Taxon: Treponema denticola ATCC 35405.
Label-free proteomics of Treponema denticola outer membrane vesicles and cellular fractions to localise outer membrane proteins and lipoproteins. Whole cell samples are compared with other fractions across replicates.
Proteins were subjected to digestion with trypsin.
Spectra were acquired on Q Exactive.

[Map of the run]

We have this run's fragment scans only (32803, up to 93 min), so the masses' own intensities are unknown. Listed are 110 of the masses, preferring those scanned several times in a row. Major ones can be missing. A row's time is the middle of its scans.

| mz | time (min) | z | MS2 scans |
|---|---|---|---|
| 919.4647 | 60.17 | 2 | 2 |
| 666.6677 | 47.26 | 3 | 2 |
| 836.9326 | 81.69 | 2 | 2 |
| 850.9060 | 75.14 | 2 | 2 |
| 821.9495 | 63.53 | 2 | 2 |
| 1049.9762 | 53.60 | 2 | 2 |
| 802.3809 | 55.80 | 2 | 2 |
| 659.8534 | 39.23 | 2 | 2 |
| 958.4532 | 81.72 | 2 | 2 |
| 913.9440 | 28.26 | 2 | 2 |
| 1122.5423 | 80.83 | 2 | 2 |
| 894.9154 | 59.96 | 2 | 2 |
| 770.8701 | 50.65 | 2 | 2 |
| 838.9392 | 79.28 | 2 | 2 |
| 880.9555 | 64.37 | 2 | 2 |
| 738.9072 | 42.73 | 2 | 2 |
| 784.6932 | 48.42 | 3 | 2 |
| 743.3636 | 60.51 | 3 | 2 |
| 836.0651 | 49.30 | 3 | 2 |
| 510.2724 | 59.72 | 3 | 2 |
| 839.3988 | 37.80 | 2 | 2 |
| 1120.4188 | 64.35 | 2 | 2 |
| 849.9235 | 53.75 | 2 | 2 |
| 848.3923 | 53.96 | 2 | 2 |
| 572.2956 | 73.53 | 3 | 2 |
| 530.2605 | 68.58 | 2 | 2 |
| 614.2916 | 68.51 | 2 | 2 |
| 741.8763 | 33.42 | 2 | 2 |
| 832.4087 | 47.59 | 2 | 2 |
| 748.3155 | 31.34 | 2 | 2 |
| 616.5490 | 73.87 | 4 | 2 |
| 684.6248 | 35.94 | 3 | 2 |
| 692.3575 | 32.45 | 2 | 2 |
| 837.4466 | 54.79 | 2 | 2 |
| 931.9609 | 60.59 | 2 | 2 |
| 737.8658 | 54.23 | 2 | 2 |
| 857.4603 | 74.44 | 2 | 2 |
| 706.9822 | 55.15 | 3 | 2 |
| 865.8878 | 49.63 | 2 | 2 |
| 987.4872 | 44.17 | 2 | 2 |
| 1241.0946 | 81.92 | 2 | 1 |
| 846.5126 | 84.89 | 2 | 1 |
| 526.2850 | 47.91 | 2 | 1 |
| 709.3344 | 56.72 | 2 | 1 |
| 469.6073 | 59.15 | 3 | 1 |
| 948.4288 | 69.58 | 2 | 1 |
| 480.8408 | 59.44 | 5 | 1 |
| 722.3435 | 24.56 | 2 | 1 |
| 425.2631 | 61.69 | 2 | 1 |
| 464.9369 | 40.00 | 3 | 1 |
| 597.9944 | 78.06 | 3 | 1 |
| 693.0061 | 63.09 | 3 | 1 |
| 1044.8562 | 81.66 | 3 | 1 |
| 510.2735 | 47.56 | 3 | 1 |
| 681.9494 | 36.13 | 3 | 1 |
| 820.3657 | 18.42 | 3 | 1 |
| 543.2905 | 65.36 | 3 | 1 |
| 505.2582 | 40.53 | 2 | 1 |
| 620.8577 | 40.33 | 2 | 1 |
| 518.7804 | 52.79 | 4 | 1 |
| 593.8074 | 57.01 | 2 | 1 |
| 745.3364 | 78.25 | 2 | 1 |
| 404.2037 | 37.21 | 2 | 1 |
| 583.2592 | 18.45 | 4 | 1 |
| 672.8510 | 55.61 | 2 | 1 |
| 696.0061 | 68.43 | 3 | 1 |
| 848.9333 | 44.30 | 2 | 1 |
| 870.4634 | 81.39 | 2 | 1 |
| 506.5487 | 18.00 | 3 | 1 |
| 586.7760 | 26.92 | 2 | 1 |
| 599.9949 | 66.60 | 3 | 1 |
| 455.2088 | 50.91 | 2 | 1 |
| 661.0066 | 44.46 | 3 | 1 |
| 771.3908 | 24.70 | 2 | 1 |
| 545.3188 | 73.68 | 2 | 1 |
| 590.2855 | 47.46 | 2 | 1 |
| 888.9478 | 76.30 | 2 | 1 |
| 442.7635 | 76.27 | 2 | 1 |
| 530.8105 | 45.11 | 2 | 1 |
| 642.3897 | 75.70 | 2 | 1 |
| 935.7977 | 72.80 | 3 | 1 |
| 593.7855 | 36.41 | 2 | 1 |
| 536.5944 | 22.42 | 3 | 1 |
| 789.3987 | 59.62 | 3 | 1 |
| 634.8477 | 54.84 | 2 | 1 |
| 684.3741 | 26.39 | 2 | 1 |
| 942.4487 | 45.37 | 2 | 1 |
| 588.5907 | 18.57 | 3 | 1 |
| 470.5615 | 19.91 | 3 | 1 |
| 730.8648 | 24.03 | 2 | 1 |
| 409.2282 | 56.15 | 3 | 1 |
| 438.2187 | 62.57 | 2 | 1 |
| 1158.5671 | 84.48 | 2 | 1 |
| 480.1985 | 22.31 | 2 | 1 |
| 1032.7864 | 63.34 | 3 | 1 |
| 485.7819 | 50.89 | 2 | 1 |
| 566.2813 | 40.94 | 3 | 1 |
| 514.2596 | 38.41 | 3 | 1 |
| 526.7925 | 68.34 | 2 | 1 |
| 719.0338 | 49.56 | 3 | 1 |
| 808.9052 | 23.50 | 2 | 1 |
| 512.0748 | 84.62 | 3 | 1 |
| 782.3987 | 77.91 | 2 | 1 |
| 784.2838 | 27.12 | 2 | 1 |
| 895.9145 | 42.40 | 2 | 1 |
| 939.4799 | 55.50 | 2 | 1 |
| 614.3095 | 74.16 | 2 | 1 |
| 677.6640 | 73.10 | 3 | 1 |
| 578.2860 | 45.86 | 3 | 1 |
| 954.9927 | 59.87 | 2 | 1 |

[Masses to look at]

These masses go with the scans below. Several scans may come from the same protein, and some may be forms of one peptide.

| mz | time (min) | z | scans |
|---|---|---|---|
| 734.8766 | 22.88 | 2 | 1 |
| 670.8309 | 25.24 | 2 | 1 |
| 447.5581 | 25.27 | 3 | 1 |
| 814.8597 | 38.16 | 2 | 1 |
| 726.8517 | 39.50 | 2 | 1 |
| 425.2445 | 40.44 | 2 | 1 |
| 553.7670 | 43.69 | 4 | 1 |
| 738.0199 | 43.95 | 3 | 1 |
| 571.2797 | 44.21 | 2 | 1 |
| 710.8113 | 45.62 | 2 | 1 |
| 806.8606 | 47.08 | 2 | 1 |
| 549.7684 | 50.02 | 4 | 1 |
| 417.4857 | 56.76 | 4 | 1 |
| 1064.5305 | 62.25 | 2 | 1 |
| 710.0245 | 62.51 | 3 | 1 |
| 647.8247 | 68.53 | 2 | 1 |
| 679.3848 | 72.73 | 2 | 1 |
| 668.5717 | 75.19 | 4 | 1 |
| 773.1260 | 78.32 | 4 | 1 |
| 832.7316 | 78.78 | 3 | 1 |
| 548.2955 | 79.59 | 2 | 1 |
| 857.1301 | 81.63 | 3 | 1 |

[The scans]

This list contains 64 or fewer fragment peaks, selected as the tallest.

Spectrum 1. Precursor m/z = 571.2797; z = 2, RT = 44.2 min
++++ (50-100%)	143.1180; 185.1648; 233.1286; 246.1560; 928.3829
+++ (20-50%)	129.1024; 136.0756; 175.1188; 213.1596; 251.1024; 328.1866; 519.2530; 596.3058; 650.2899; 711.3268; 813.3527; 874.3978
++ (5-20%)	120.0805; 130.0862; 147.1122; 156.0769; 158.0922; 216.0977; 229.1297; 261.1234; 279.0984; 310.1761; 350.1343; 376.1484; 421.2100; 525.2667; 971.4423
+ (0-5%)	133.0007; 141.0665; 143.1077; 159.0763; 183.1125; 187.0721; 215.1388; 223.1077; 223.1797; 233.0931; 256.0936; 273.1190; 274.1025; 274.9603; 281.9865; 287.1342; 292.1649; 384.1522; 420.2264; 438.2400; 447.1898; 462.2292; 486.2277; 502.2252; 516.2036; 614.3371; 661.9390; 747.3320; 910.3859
Proposed sequence: GLPYDASQYK
How sure: confident
Ions assigned: 129.1024 y1-H2O, 130.0862 y1-NH3, 136.0756 imm Y, 143.1180 a2, 147.1122 y1, 256.0936 internal-DAS-H2O, 274.1025 internal-DAS, 287.1342 internal-ASQ, 292.1649 y2-H2O, 310.1761 y2, 350.1343 internal-YDA, 376.1484 internal-PYD, 420.2264 y3-H2O, 421.2100 y3-NH3, 438.2400 y3, 447.1898 internal-PYDA, 486.2277 y8(2+), 525.2667 y4, 596.3058 y5, 711.3268 y6, 874.3978 y7, 971.4423 y8

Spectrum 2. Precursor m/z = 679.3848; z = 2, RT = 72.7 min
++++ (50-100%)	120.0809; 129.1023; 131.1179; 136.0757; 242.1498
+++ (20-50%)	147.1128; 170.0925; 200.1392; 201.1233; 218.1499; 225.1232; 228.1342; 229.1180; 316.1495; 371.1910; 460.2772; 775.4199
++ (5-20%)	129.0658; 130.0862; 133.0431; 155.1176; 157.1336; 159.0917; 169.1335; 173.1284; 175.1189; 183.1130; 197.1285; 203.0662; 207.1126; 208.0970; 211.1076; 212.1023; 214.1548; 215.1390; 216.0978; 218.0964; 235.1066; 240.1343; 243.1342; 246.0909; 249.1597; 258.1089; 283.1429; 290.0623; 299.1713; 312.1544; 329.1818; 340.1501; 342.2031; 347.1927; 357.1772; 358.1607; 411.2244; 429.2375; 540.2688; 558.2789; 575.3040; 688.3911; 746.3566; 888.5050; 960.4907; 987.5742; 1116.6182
Proposed sequence: LQEVLSLDLEAK
How sure: confident
Ions assigned: 129.1023 y1-H2O, 130.0862 y1-NH3, 147.1128 y1, 200.1392 y2-H2O, 201.1233 y2-NH3, 214.1548 a2, 218.1499 y2, 225.1232 b2-NH3, 242.1498 b2, 316.1495 internal-SLD, 329.1818 y3-H2O, 340.1501 internal-DLE-H2O, 342.2031 internal-EVL, 347.1927 y3, 357.1772 internal-QEV, 358.1607 internal-DLE, 371.1910 b3, 429.2375 internal-EVLS, 460.2772 y4, 558.2789 y5-NH3, 575.3040 y5, 688.3911 y6, 775.4199 y7, 888.5050 y8, 987.5742 y9, 1116.6182 y10

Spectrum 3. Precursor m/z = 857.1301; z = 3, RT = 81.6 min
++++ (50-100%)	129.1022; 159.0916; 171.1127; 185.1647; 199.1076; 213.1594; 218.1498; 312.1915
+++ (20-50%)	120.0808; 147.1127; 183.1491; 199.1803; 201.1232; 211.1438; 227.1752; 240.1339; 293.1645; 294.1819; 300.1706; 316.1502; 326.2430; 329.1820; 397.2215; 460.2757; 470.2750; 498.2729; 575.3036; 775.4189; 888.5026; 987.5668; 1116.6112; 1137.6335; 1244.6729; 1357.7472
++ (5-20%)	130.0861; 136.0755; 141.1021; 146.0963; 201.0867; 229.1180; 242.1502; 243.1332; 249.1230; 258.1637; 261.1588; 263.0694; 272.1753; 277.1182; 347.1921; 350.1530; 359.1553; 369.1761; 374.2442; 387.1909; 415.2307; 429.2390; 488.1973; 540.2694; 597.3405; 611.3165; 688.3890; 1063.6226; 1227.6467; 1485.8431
Against scan 2, the neutral mass is about 1211.61 Da heavier. Recurring here: that scan's y3, y4, y5, y6, y7, y8, y9 and y10.
Proposed sequence: TPLWVDTAAEKLQEVLSLDLEAK
How sure: confident
Ions assigned: 129.1022 y1-H2O, 130.0861 y1-NH3, 147.1127 y1, 159.0916 imm W, 171.1127 a2, 183.1491 internal-PL-CO, 185.1647 internal-VL-CO, 199.1076 b2, 201.0867 internal-AE, 201.1232 y2-NH3, 211.1438 internal-PL, 213.1594 internal-VL, 218.1498 y2, 229.1180 internal-EV, 242.1502 internal-LQ, 243.1332 internal-LE, 272.1753 internal-LW-CO, 294.1819 b3-H2O, 300.1706 internal-LW, 312.1915 b3, 316.1502 internal-VDT, 329.1820 y3-H2O, 347.1921 y3, 359.1553 internal-DTAA, 397.2215 internal-PLW, 460.2757 y4, 470.2750 a4, 498.2729 b4, 575.3036 y5, 597.3405 b5, 611.3165 internal-PLWVD, 688.3890 y6, 775.4189 y7, 888.5026 y8, 987.5668 y9, 1116.6112 y10, 1227.6467 y11-NH3, 1244.6729 y11, 1357.7472 y12, 1485.8431 y13

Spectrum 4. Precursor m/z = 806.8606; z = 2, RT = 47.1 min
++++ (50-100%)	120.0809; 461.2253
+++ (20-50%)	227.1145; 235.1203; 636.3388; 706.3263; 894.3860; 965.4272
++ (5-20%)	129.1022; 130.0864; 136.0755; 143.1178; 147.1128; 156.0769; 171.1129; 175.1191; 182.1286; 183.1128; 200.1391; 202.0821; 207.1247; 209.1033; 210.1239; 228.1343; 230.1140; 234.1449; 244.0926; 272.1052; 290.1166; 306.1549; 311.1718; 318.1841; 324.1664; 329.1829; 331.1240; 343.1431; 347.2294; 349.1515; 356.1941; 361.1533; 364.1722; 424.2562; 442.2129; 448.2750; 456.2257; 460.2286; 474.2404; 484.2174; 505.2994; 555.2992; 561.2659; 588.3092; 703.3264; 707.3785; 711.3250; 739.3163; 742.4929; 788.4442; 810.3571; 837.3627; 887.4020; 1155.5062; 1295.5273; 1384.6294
Proposed sequence: GLFSNEAGMGSTPHAH
How sure: confident
Ions assigned: 120.0809 imm F, 143.1178 a2, 156.0769 y1, 171.1129 b2, 209.1033 y2-H2O, 227.1145 y2, 306.1549 internal-PHA, 318.1841 b3, 331.1240 internal-SNE, 349.1515 internal-FSN, 364.1722 y3, 461.2253 y4, 706.3263 y7, 837.3627 y8, 894.3860 y9, 965.4272 y10, 1295.5273 y13

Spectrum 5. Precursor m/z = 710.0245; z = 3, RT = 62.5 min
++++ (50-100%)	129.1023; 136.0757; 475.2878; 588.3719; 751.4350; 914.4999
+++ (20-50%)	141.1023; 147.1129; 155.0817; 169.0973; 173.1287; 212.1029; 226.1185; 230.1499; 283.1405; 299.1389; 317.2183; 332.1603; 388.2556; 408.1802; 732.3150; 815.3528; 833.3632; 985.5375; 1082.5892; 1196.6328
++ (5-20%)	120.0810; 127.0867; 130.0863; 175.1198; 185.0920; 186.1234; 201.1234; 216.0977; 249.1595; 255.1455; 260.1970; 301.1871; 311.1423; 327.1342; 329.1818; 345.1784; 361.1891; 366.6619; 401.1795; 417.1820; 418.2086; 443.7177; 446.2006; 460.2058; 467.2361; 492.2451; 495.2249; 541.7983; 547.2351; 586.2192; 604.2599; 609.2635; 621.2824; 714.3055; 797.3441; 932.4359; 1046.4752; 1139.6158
Proposed sequence: TKDDSGQTVGGPAYYISAGLK
How sure: confident
Ions assigned: 127.0867 internal-GP-CO, 129.1023 y1-H2O, 130.0863 y1-NH3, 136.0757 imm Y, 141.1023 internal-PA-CO, 147.1129 y1, 155.0817 internal-GP, 169.0973 internal-PA, 173.1287 internal-TV-CO, 201.1234 internal-TV, 212.1029 internal-GGP, 216.0977 internal-SAG, 226.1185 internal-GPA, 230.1499 b2, 260.1970 y2, 283.1405 internal-GGPA, 299.1389 internal-YY-CO, 317.2183 y3, 327.1342 internal-YY, 329.1818 internal-QTV, 332.1603 internal-PAY, 345.1784 b3, 366.6619 b7(2+), 388.2556 y4, 408.1802 b8-H2O(2+), 417.1820 b8(2+), 460.2058 b4, 475.2878 y5, 495.2249 internal-PAYY, 541.7983 y10(2+), 547.2351 b5, 588.3719 y6, 604.2599 b6, 714.3055 b7-H2O, 732.3150 b7, 751.4350 y7, 815.3528 b8-H2O, 833.3632 b8, 914.4999 y8, 932.4359 b9, 985.5375 y9, 1046.4752 b11, 1082.5892 y10, 1139.6158 y11, 1196.6328 y12

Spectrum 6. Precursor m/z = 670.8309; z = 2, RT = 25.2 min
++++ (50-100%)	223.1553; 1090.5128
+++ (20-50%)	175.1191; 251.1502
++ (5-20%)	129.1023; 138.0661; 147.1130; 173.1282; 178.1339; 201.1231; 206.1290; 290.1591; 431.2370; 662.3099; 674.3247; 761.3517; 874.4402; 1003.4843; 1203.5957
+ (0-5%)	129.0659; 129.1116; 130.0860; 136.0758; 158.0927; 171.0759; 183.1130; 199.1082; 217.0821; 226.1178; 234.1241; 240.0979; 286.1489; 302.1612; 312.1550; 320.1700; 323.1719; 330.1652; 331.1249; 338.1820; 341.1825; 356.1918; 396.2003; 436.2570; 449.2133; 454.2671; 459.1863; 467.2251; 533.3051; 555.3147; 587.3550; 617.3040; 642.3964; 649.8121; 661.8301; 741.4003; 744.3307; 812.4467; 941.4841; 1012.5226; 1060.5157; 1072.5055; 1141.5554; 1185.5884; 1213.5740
Proposed sequence: HISELSGGEQQR
How sure: confident
Ions assigned: 158.0927 y1-NH3, 173.1282 internal-IS-CO, 175.1191 y1, 183.1130 internal-IS-H2O, 201.1231 internal-IS, 217.0821 internal-SE, 223.1553 a2, 251.1502 b2, 286.1489 y2-NH3, 312.1550 internal-ISE-H2O, 320.1700 b3-H2O, 330.1652 internal-ISE, 331.1249 internal-SGGE, 338.1820 b3, 431.2370 y3, 449.2133 b4-H2O, 467.2251 b4, 617.3040 y5, 661.8301 parent-H2O(2+), 674.3247 y6, 744.3307 y7-NH3, 761.3517 y7, 874.4402 y8, 1003.4843 y9, 1072.5055 y10-H2O, 1090.5128 y10, 1185.5884 y11-H2O, 1203.5957 y11

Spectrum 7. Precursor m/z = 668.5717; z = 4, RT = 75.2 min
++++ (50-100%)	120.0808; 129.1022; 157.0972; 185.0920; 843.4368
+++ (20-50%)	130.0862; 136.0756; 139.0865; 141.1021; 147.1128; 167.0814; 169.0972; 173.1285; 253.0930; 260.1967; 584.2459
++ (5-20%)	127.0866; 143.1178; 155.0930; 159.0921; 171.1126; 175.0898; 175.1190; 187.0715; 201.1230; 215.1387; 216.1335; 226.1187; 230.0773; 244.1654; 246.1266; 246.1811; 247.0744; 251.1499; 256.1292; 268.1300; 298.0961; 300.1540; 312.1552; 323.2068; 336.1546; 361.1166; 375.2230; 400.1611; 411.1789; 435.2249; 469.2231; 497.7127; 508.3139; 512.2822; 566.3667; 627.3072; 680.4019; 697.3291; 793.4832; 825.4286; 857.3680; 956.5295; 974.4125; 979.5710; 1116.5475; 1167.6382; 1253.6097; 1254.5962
Proposed sequence: no confident match
Seems to contain ions of: APSTWLTAYVVK, 2+, precursor 668.37. Ions: 147.1128 y1, 169.0972 b2, 246.1811 y2, 256.1292 b3, 508.3139 y4, 680.4019 y6, 793.4832 y7, 1167.6382 y10

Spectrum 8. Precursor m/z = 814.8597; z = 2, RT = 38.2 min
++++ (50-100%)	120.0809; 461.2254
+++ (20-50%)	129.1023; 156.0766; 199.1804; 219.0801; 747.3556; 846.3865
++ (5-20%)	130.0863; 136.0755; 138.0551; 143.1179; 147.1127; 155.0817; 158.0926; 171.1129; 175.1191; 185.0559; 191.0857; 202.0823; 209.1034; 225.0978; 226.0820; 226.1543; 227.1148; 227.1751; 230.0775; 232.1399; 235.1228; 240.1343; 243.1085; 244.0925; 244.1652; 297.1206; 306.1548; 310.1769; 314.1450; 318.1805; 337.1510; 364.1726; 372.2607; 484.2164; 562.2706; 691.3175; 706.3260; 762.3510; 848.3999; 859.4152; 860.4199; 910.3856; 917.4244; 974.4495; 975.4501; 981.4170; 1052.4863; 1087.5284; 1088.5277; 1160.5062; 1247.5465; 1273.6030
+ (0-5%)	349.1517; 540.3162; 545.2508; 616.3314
Compared with scan 4, the neutral mass is about 16.00 Da heavier. Recurring here: that scan's b2, b3, y1, y2, y3, y4 and y7. Shifted by that mass: that scan's y9 to 910.3856, y10 to 981.4170.
Proposed sequence: GLFSNEAGM[+15.9949]GSTPHAH
How sure: confident
Ions assigned: 120.0809 imm F, 143.1179 a2, 156.0766 y1, 171.1129 b2, 209.1034 y2-H2O, 227.1148 y2, 306.1548 internal-PHA, 318.1805 b3, 349.1517 internal-FSN, 364.1726 y3, 461.2254 y4, 562.2706 y5, 706.3260 y7, 846.3865 y9-CH4SO, 910.3856 y9, 917.4244 y10-CH4SO, 981.4170 y10, 1160.5062 y12-CH4SO, 1247.5465 b13-H2O

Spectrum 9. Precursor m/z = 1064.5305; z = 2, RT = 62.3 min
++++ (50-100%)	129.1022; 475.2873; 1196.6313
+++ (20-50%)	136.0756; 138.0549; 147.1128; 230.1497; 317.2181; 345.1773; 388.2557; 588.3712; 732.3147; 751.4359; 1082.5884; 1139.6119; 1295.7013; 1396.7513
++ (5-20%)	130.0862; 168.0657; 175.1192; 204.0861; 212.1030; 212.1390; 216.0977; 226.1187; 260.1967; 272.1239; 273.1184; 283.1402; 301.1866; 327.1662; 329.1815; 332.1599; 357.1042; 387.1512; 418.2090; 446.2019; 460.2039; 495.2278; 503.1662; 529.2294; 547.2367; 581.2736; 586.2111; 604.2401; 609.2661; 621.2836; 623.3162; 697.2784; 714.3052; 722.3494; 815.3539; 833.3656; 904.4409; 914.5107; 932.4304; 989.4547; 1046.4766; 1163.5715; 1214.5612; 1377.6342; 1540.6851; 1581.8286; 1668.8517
Same neutral mass as scan 5, at another charge and at about the same time. Shared peaks include that scan's y3, y4, y5, y6, y7, y10, y11 and y12.
Proposed sequence: TKDDSGQTVGGPAYYISAGLK
How sure: confident
Ions assigned: 129.1022 y1-H2O, 130.0862 y1-NH3, 136.0756 imm Y, 147.1128 y1, 212.1030 internal-GGP, 212.1390 b2-H2O, 216.0977 internal-SAG, 226.1187 internal-GPA, 230.1497 b2, 260.1967 y2, 273.1184 internal-SGQ, 283.1402 internal-GGPA, 317.2181 y3, 327.1662 b3-H2O, 329.1815 internal-QTV, 332.1599 internal-PAY, 345.1773 b3, 388.2557 y4, 460.2039 b4, 475.2873 y5, 495.2278 b10(2+), 529.2294 b5-H2O, 547.2367 b5, 588.3712 y6, 714.3052 b7-H2O, 732.3147 b7, 751.4359 y7, 815.3539 b8-H2O, 833.3656 b8, 904.4409 a9, 932.4304 b9, 989.4547 b10, 1046.4766 b11, 1082.5884 y10, 1139.6119 y11, 1196.6313 y12, 1214.5612 b13, 1295.7013 y13, 1377.6342 b14, 1396.7513 y14, 1540.6851 b15, 1581.8286 y16, 1668.8517 y17

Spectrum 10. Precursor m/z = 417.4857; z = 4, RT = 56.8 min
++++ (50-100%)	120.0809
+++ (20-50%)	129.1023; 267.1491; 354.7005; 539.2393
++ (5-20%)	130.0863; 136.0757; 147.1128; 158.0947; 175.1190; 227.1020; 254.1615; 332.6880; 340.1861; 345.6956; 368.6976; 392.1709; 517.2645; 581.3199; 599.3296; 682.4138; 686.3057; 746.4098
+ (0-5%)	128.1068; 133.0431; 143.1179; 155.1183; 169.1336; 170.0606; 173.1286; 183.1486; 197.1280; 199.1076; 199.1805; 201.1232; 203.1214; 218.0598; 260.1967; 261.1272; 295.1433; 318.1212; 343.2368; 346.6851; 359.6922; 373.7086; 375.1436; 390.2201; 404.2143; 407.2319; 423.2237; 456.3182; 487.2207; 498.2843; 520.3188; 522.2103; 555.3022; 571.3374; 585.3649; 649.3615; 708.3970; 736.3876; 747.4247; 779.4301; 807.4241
Proposed sequence: IPRPFTHAPEIM[+15.9949]LK via the M+1 peak
How sure: fairly confident
Ions assigned: 120.0809 imm F, 129.1023 y1-H2O, 130.0863 y1-NH3, 147.1128 y1, 175.1190 b3-H2O(2+), 183.1486 a2, 260.1967 y2, 340.1861 internal-PEI, 343.2368 y3-CH4SO, 373.7086 y6(2+), 407.2319 y3, 456.3182 y4-CH4SO, 487.2207 internal-PEIM[+15.9949], 498.2843 internal-PRPF, 520.3188 y4, 599.3296 internal-PRPFT, 649.3615 y5, 682.4138 y6-CH4SO, 736.3876 internal-PRPFTH, 746.4098 y6

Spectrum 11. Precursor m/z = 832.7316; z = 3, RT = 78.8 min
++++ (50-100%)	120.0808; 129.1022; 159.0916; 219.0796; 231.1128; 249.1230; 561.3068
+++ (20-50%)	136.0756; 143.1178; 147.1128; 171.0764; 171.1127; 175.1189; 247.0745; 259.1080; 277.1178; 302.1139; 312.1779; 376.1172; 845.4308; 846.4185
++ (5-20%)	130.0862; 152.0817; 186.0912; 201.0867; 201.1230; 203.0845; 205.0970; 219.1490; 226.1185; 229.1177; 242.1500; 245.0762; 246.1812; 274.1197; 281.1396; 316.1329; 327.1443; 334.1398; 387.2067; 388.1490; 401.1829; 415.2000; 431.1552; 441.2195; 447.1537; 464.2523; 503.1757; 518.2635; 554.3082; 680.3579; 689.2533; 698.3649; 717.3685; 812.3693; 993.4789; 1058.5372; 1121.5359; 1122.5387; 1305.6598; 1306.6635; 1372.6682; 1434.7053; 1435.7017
Proposed sequence: EFEDWVAVFGEQNVFHPSMVK via the M+1 peak
How sure: fairly confident
Ions assigned: 120.0808 imm F, 129.1022 y1-H2O, 130.0862 y1-NH3, 147.1128 y1, 159.0916 imm W, 246.1812 y2, 249.1230 a2, 259.1080 b2-H2O, 277.1178 b2, 316.1329 internal-PSM, 334.1398 internal-FGE, 388.1490 b3-H2O, 401.1829 internal-DWV, 415.2000 internal-PSMV, 431.1552 internal-EDW, 464.2523 y4, 503.1757 b4-H2O, 561.3068 y5, 680.3579 y6-H2O, 689.2533 b5-H2O, 698.3649 y6, 845.4308 y7, 1058.5372 y9, 1372.6682 y12

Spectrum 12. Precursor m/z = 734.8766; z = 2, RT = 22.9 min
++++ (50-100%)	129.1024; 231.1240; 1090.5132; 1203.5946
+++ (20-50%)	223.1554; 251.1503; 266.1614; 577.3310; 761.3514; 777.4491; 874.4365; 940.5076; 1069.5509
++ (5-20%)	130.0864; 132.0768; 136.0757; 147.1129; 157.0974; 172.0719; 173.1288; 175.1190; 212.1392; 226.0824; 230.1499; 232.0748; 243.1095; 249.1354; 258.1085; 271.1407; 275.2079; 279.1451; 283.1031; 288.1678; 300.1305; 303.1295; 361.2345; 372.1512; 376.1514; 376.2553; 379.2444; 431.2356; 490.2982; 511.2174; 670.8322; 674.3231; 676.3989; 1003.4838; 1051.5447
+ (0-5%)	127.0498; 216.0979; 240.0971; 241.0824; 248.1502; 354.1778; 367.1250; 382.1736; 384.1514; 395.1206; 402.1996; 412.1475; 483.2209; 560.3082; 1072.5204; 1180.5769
Compared with scan 6, this peptide measures about 128.09 Da heavier. Shared peaks include that scan's y1, y3, y6, y7, y8, y9, y10 and y11. Shifted by that mass: that scan's b2 to 379.2444 (b3 here).
Proposed sequence: KHISELSGGEQQR
How sure: confident
Ions assigned: 175.1190 y1, 248.1502 b2-H2O, 249.1354 b2-NH3, 266.1614 b2, 361.2345 b3-H2O, 372.1512 internal-GGEQ, 379.2444 b3, 431.2356 y3, 670.8322 y12(2+), 674.3231 y6, 761.3514 y7, 874.4365 y8, 1003.4838 y9, 1090.5132 y10, 1203.5946 y11

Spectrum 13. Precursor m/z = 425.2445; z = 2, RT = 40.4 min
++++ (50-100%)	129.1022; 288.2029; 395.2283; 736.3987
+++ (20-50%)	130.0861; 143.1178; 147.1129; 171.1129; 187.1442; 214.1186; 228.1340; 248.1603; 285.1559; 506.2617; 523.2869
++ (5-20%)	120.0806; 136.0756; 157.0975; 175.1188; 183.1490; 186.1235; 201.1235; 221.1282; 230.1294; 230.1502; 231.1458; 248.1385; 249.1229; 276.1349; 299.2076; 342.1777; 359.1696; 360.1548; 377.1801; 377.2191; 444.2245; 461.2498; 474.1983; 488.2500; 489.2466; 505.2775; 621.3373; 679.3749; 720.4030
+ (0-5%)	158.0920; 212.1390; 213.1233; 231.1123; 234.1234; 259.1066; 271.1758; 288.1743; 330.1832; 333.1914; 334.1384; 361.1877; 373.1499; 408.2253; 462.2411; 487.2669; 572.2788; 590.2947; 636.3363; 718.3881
Proposed sequence: LGGVQFTK
How sure: confident
Ions assigned: 120.0806 imm F, 129.1022 y1-H2O, 130.0861 y1-NH3, 143.1178 a2, 147.1129 y1, 157.0975 internal-GV, 171.1129 b2, 214.1186 internal-GGV, 221.1282 internal-FT-CO, 228.1340 b3, 230.1502 y2-H2O, 231.1123 internal-FT-H2O, 248.1385 internal-QF-CO, 248.1603 y2, 249.1229 internal-FT, 276.1349 internal-QF, 285.1559 internal-GVQ, 342.1777 internal-GGVQ, 359.1696 internal-QFT-H2O, 377.1801 internal-QFT, 377.2191 y3-H2O, 395.2283 y3, 505.2775 y4-H2O, 506.2617 y4-NH3, 523.2869 y4, 679.3749 y6, 718.3881 y7-H2O, 736.3987 y7

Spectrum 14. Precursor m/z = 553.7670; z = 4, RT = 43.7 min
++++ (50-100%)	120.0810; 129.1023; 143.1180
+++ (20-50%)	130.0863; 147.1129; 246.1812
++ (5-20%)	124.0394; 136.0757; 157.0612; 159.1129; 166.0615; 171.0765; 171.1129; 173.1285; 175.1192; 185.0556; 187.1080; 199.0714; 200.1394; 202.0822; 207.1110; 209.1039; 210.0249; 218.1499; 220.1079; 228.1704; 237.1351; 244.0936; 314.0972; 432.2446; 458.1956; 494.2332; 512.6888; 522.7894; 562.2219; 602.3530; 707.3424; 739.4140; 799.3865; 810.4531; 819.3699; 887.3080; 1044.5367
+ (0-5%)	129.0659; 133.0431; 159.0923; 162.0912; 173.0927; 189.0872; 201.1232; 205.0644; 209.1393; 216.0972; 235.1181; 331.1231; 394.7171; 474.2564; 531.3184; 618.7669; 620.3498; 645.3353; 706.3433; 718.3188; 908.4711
Relative to scan 8, the neutral mass is about 583.33 Da heavier. Recurring here: scan 8's b2. Shifted by that mass: that scan's y1 to 739.4140 (y7 here), y2 to 810.4531 (y8 here).
Proposed sequence: GLFSNEAGM[+15.9949]GSTPHAHAVADVK
How sure: confident
Ions assigned: 120.0810 imm F, 129.0659 internal-AG, 129.1023 y1-H2O, 130.0863 y1-NH3, 143.1180 a2, 147.1129 y1, 171.0765 internal-ST-H2O, 171.1129 b2, 189.0872 internal-ST, 202.0822 internal-SN, 205.0644 internal-GM[+15.9949], 209.1039 internal-HA, 216.0972 internal-NE-CO, 228.1704 y2-H2O, 235.1181 internal-PH, 244.0936 internal-NE, 246.1812 y2, 331.1231 internal-SNE, 432.2446 y4, 474.2564 y9(2+), 522.7894 y10(2+), 531.3184 y5, 602.3530 y6, 645.3353 y13(2+), 739.4140 y7, 810.4531 y8

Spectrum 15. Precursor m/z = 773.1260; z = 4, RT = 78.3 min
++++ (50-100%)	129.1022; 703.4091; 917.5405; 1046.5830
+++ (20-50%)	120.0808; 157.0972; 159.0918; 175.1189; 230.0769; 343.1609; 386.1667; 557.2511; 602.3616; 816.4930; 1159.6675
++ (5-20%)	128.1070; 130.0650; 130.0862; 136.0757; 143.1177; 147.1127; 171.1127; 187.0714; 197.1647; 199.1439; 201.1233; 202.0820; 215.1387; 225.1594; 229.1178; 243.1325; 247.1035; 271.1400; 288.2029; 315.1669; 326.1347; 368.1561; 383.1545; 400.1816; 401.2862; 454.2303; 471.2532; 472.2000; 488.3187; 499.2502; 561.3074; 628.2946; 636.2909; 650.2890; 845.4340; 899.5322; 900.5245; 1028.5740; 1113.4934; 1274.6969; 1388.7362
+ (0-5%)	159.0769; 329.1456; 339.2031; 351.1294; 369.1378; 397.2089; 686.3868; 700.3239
Proposed sequence: DALHREFEDWVAVFGEQNVFHPSMVK via the M+2 peak
How sure: tentative
Ions assigned: 120.0808 imm F, 129.1022 y1-H2O, 130.0862 y1-NH3, 147.1127 y1, 159.0769 a2, 159.0918 imm W, 187.0714 b2, 557.2511 b9(2+), 561.3074 y5, 650.2890 b10(2+), 845.4340 y7, 1113.4934 b9

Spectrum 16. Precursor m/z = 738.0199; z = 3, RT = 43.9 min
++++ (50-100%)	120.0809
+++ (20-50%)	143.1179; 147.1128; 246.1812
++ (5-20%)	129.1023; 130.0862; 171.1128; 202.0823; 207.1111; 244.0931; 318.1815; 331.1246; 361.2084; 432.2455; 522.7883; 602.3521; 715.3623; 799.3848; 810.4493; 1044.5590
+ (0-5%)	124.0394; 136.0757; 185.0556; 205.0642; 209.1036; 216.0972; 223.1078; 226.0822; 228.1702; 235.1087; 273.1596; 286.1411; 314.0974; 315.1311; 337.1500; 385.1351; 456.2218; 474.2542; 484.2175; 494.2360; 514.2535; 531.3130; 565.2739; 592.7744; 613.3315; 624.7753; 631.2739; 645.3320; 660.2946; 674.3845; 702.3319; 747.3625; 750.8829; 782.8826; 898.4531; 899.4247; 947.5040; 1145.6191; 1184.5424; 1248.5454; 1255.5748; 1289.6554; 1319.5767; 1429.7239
The same neutral mass as scan 14, at another charge and at about the same time. Recurring here: scan 14's y2, y4, y5, y6, y8, y9(2+), y10(2+) and y13(2+).
Proposed sequence: GLFSNEAGM[+15.9949]GSTPHAHAVADVK
How sure: confident
Ions assigned: 120.0809 imm F, 129.1023 y1-H2O, 130.0862 y1-NH3, 143.1179 a2, 147.1128 y1, 171.1128 b2, 202.0823 internal-SN, 205.0642 internal-GM[+15.9949], 207.1111 internal-FS-CO, 209.1036 internal-HA, 216.0972 internal-NE-CO, 226.0822 internal-NE-H2O, 228.1702 y2-H2O, 235.1087 internal-FS, 244.0931 internal-NE, 246.1812 y2, 286.1411 internal-STP, 315.1311 internal-NEA, 318.1815 b3, 331.1246 internal-SNE, 361.2084 y3, 432.2455 y4, 474.2542 y9(2+), 514.2535 internal-PHAHA, 522.7883 y10(2+), 531.3130 y5, 602.3521 y6, 631.2739 b6-NH3, 645.3320 y13(2+), 715.3623 y15-CH4SO(2+), 747.3625 y15(2+), 750.8829 y16-CH4SO(2+), 782.8826 y16(2+), 810.4493 y8, 947.5040 y9, 1044.5590 y10, 1145.6191 y11, 1289.6554 y13, 1429.7239 y15-CH4SO

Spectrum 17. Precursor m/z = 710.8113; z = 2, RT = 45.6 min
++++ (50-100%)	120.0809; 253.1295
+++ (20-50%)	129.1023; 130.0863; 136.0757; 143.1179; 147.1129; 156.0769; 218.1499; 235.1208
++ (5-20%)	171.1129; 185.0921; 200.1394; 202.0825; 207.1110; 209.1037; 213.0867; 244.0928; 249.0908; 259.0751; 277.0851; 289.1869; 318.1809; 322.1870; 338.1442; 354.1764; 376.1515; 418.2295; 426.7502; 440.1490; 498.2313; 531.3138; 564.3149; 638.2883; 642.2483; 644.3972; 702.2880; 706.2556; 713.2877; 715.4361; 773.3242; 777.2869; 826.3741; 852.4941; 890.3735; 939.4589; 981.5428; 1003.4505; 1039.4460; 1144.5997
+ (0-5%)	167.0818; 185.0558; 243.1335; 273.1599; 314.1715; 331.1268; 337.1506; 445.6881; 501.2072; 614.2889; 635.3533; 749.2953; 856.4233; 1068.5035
Against scan 8, the neutral mass is about 208.10 Da lighter. Shared peaks include scan 8's b2, b3 and y1. Shifted by that mass: that scan's y4 to 253.1295 (y2 here), y5 to 354.1764 (y3 here), y7 to 498.2313 (y5 here), y9 to 702.2880 (y7 here), y10 to 773.3242 (y8 here).
Proposed sequence: GLFSNEAGM[+15.9949]GSTPH
How sure: confident
Ions assigned: 120.0809 imm F, 143.1179 a2, 156.0769 y1, 171.1129 b2, 235.1208 y2-H2O, 253.1295 y2, 318.1809 b3, 331.1268 internal-SNE, 354.1764 y3, 498.2313 y5, 638.2883 y7-CH4SO, 702.2880 y7, 773.3242 y8, 1003.4505 b11-CH4SO, 1039.4460 y11-CH4SO

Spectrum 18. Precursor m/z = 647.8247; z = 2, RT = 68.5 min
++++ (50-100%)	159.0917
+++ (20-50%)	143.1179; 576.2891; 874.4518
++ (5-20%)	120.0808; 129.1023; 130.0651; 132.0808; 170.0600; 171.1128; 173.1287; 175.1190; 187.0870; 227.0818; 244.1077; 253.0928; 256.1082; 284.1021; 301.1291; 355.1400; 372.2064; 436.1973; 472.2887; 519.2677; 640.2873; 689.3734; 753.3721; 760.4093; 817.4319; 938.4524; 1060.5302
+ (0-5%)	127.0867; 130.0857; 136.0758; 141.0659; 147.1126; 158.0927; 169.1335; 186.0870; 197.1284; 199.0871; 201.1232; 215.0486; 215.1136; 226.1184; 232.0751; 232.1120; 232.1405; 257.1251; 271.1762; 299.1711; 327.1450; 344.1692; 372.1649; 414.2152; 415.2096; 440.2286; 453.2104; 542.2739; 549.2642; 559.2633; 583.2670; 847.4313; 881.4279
Proposed sequence: AVWGGALGFGM[+15.9949]GR
How sure: confident
Ions assigned: 120.0808 imm F, 143.1179 a2, 158.0927 y1-NH3, 159.0917 imm W, 171.1128 b2, 175.1190 y1, 186.0870 internal-GGA, 215.1136 y2-NH3, 232.1405 y2, 299.1711 internal-GGAL, 301.1291 internal-WGG, 372.1649 internal-WGGA, 414.2152 b4, 436.1973 y4, 519.2677 y5-CH4SO, 542.2739 b6, 576.2891 y6-CH4SO, 583.2670 y5, 640.2873 y6, 689.3734 y7-CH4SO, 753.3721 y7, 760.4093 y8-CH4SO, 817.4319 y9-CH4SO, 874.4518 y10-CH4SO, 881.4279 y9, 938.4524 y10, 1060.5302 y11-CH4SO

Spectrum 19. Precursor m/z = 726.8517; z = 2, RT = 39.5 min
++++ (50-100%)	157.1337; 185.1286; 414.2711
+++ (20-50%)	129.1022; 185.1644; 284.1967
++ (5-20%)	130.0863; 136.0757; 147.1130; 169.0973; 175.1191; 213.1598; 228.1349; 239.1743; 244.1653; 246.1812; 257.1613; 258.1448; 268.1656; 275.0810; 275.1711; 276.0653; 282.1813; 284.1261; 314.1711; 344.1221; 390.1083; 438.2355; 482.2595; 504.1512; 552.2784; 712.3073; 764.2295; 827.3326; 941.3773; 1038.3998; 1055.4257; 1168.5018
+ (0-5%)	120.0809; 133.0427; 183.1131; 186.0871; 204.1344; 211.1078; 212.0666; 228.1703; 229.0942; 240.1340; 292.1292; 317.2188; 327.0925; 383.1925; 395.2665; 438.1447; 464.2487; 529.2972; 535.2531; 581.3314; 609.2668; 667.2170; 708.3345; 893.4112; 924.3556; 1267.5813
Proposed sequence: AIVLNNDC[+57.0215]NYQK via the M+1 peak
How sure: confident
Ions assigned: 129.1022 y1-H2O, 130.0863 y1-NH3, 133.0427 imm C(cam), 136.0757 imm Y, 147.1130 y1, 157.1337 a2, 185.1286 b2, 185.1644 internal-IV-CO, 213.1598 internal-IV, 228.1349 internal-LN, 229.0942 internal-NN, 257.1613 y2-H2O, 258.1448 y2-NH3, 275.0810 internal-C[+57.0215]N, 275.1711 y2, 276.0653 internal-DC[+57.0215], 284.1967 b3, 292.1292 internal-YQ, 344.1221 internal-NND, 390.1083 internal-NDC[+57.0215], 438.1447 internal-C[+57.0215]NY, 438.2355 y3, 504.1512 internal-NNDC[+57.0215], 535.2531 y4-NH3, 552.2784 y4, 712.3073 y5, 827.3326 y6, 924.3556 y7-NH3, 941.3773 y7, 1038.3998 y8-NH3, 1055.4257 y8, 1168.5018 y9, 1267.5813 y10

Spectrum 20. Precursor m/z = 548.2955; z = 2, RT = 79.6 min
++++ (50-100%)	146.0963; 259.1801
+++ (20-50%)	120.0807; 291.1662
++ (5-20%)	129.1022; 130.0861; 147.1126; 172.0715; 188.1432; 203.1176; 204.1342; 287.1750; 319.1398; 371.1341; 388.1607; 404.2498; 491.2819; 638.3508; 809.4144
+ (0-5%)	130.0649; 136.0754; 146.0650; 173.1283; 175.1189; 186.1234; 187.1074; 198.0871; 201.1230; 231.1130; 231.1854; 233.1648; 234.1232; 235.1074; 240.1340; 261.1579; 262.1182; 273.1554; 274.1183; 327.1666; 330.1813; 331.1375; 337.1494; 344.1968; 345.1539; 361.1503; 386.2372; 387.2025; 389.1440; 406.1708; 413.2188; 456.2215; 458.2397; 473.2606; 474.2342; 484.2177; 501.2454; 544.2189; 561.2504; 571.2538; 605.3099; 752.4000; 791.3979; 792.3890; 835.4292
Proposed sequence: [+26.0157]-LFGNFSLSGK
How sure: fairly confident
Ions assigned: 120.0807 imm F, 129.1022 y1-H2O, 130.0861 y1-NH3, 147.1126 y1, 172.0715 internal-GN, 173.1283 internal-SL-CO, 186.1234 y2-H2O, 187.1074 y2-NH3, 201.1230 internal-SL, 204.1342 y2, 234.1232 internal-NF-CO, 235.1074 internal-FS, 259.1801 a2, 262.1182 internal-NF, 273.1554 y3-H2O, 287.1750 b2, 291.1662 y3, 319.1398 internal-FGN, 344.1968 b3, 386.2372 y4-H2O, 404.2498 y4, 406.1708 internal-GNFS, 458.2397 b4, 491.2819 y5, 605.3099 b5, 638.3508 y6, 752.4000 y7, 791.3979 y8-H2O, 792.3890 y8-NH3, 809.4144 y8

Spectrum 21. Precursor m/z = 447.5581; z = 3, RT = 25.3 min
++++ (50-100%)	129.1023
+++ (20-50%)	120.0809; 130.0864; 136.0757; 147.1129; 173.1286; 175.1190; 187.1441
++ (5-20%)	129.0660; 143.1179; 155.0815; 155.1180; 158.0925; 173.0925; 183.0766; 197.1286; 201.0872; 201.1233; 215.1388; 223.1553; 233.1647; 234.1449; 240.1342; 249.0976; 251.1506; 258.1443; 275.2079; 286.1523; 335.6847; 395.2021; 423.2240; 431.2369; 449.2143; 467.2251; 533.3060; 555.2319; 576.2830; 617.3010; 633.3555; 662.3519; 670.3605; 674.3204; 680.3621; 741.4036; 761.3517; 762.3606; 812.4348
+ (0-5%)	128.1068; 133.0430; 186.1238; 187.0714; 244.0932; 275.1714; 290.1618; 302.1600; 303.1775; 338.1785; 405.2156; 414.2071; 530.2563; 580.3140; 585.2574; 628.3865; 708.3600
Same neutral mass as scan 6, in a different charge state and at about the same time. Recurring here: scan 6's b2, b3, b4, y1, y3, y5, y6 and y7.
Proposed sequence: HISELSGGEQQR
How sure: confident
Ions assigned: 158.0925 y1-NH3, 175.1190 y1, 223.1553 a2, 240.1342 internal-LSG-H2O, 244.0932 internal-GGE, 251.1506 b2, 258.1443 internal-LSG, 286.1523 y2-NH3, 303.1775 y2, 338.1785 b3, 414.2071 y3-NH3, 431.2369 y3, 449.2143 b4-H2O, 467.2251 b4, 580.3140 b5, 617.3010 y5, 674.3204 y6, 761.3517 y7

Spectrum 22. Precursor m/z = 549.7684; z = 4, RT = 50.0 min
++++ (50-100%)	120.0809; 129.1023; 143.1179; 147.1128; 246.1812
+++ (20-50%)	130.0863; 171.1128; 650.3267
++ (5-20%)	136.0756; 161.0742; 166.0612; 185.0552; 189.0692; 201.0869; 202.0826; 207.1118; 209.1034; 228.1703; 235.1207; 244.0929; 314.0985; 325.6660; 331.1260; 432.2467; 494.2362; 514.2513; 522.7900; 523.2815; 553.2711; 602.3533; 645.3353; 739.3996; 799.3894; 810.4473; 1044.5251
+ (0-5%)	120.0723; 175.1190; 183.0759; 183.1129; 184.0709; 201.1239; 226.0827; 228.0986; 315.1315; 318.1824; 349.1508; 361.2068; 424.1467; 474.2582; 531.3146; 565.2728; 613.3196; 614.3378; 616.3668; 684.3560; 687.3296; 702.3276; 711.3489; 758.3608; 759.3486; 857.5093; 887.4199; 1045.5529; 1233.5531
Relative to scan 16, the neutral mass is about 15.99 Da lighter. The peaks in common include scan 16's y3, y4, y5, y6, y8, y9(2+), y10(2+) and y13(2+).
Proposed sequence: GLFSNEAGMGSTPHAHAVADVK
How sure: confident
Ions assigned: 120.0809 imm F, 129.1023 y1-H2O, 130.0863 y1-NH3, 143.1179 a2, 147.1128 y1, 161.0742 internal-GM-CO, 171.1128 b2, 183.0759 internal-EA-H2O, 184.0709 internal-SN-H2O, 189.0692 internal-GM, 201.0869 internal-EA, 202.0826 internal-SN, 209.1034 internal-HA, 226.0827 internal-NE-H2O, 228.1703 y2-H2O, 235.1207 internal-PH, 244.0929 internal-NE, 246.1812 y2, 315.1315 internal-NEA, 318.1824 b3, 331.1260 internal-SNE, 349.1508 internal-FSN, 361.2068 y3, 432.2467 y4, 474.2582 y9(2+), 514.2513 internal-PHAHA, 522.7900 y10(2+), 531.3146 y5, 602.3533 y6, 613.3196 internal-PHAHAV, 645.3353 y13(2+), 810.4473 y8, 887.4199 y18-H2O(2+)

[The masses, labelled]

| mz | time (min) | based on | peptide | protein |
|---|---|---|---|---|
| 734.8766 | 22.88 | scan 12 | KHISELSGGEQQR | ABC transporter, ATP-binding protein (Q73QR8) |
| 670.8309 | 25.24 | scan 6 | HISELSGGEQQR | ABC transporter, ATP-binding protein (Q73QR8) |
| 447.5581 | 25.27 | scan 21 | HISELSGGEQQR | ABC transporter, ATP-binding protein (Q73QR8) |
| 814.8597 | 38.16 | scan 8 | GLFSNEAGM[+15.9949]GSTPHAH | Amino acid carrier family protein (Q73N96) |
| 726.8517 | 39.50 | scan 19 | AIVLNNDC[+57.0215]NYQK via the M+1 peak | ABC transporter, ATP-binding protein (Q73QR8) |
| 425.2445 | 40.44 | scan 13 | LGGVQFTK | Amino acid carrier family protein (Q73N96) |
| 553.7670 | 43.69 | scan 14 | GLFSNEAGM[+15.9949]GSTPHAHAVADVK | Amino acid carrier family protein (Q73N96) |
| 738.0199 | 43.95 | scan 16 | GLFSNEAGM[+15.9949]GSTPHAHAVADVK | Amino acid carrier family protein (Q73N96) |
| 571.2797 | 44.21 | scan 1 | GLPYDASQYK | Amino acid carrier family protein (Q73N96) |
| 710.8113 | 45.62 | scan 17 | GLFSNEAGM[+15.9949]GSTPH | Amino acid carrier family protein (Q73N96) |
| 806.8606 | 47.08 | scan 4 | GLFSNEAGMGSTPHAH | Amino acid carrier family protein (Q73N96) |
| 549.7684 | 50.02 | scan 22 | GLFSNEAGMGSTPHAHAVADVK | Amino acid carrier family protein (Q73N96) |
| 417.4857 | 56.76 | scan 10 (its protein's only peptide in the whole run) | IPRPFTHAPEIM[+15.9949]LK via the M+1 peak | PAP2 family protein (Q73KN6) (rests on one peptide) |
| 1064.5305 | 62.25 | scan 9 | TKDDSGQTVGGPAYYISAGLK | Amino acid carrier family protein (Q73N96) |
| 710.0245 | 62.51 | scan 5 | TKDDSGQTVGGPAYYISAGLK | Amino acid carrier family protein (Q73N96) |
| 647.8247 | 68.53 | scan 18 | AVWGGALGFGM[+15.9949]GR | Amino acid carrier family protein (Q73N96) |
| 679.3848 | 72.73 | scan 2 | LQEVLSLDLEAK | atpD |
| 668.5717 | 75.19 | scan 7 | unlabelled | - |
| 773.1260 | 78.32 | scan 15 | DALHREFEDWVAVFGEQNVFHPSMVK via the M+2 peak (uncertain) | atpD, if the peptide is right |
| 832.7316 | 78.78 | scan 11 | EFEDWVAVFGEQNVFHPSMVK via the M+1 peak | atpD |
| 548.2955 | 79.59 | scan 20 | [+26.0157]-LFGNFSLSGK | Amino acid carrier family protein (Q73N96) |
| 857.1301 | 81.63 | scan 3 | TPLWVDTAAEKLQEVLSLDLEAK | atpD |

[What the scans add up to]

- Scans 1, 4, 5, 8, 9, 13, 14, 16, 17, 18, 20 and 22: 8 peptides of Amino acid carrier family protein (TDE_1259, Q73N96). These scans cover residues 40-47, 55-64, 131-151, 266-278, 287-308 and 465-474 of its 474 residues.
- Scans 2, 3 and 11: 3 peptides of V-type ATPase, D subunit (atpD, Q73M30). These scans cover residues 58-78 and 112-134 of its 204 residues. Scan 15 may belong here too.
- Scans 6, 12, 19 and 21: 3 peptides of ABC transporter, ATP-binding protein (TDE_0375, Q73QR8). These scans cover residues 128-140 and 291-302 of its 316 residues.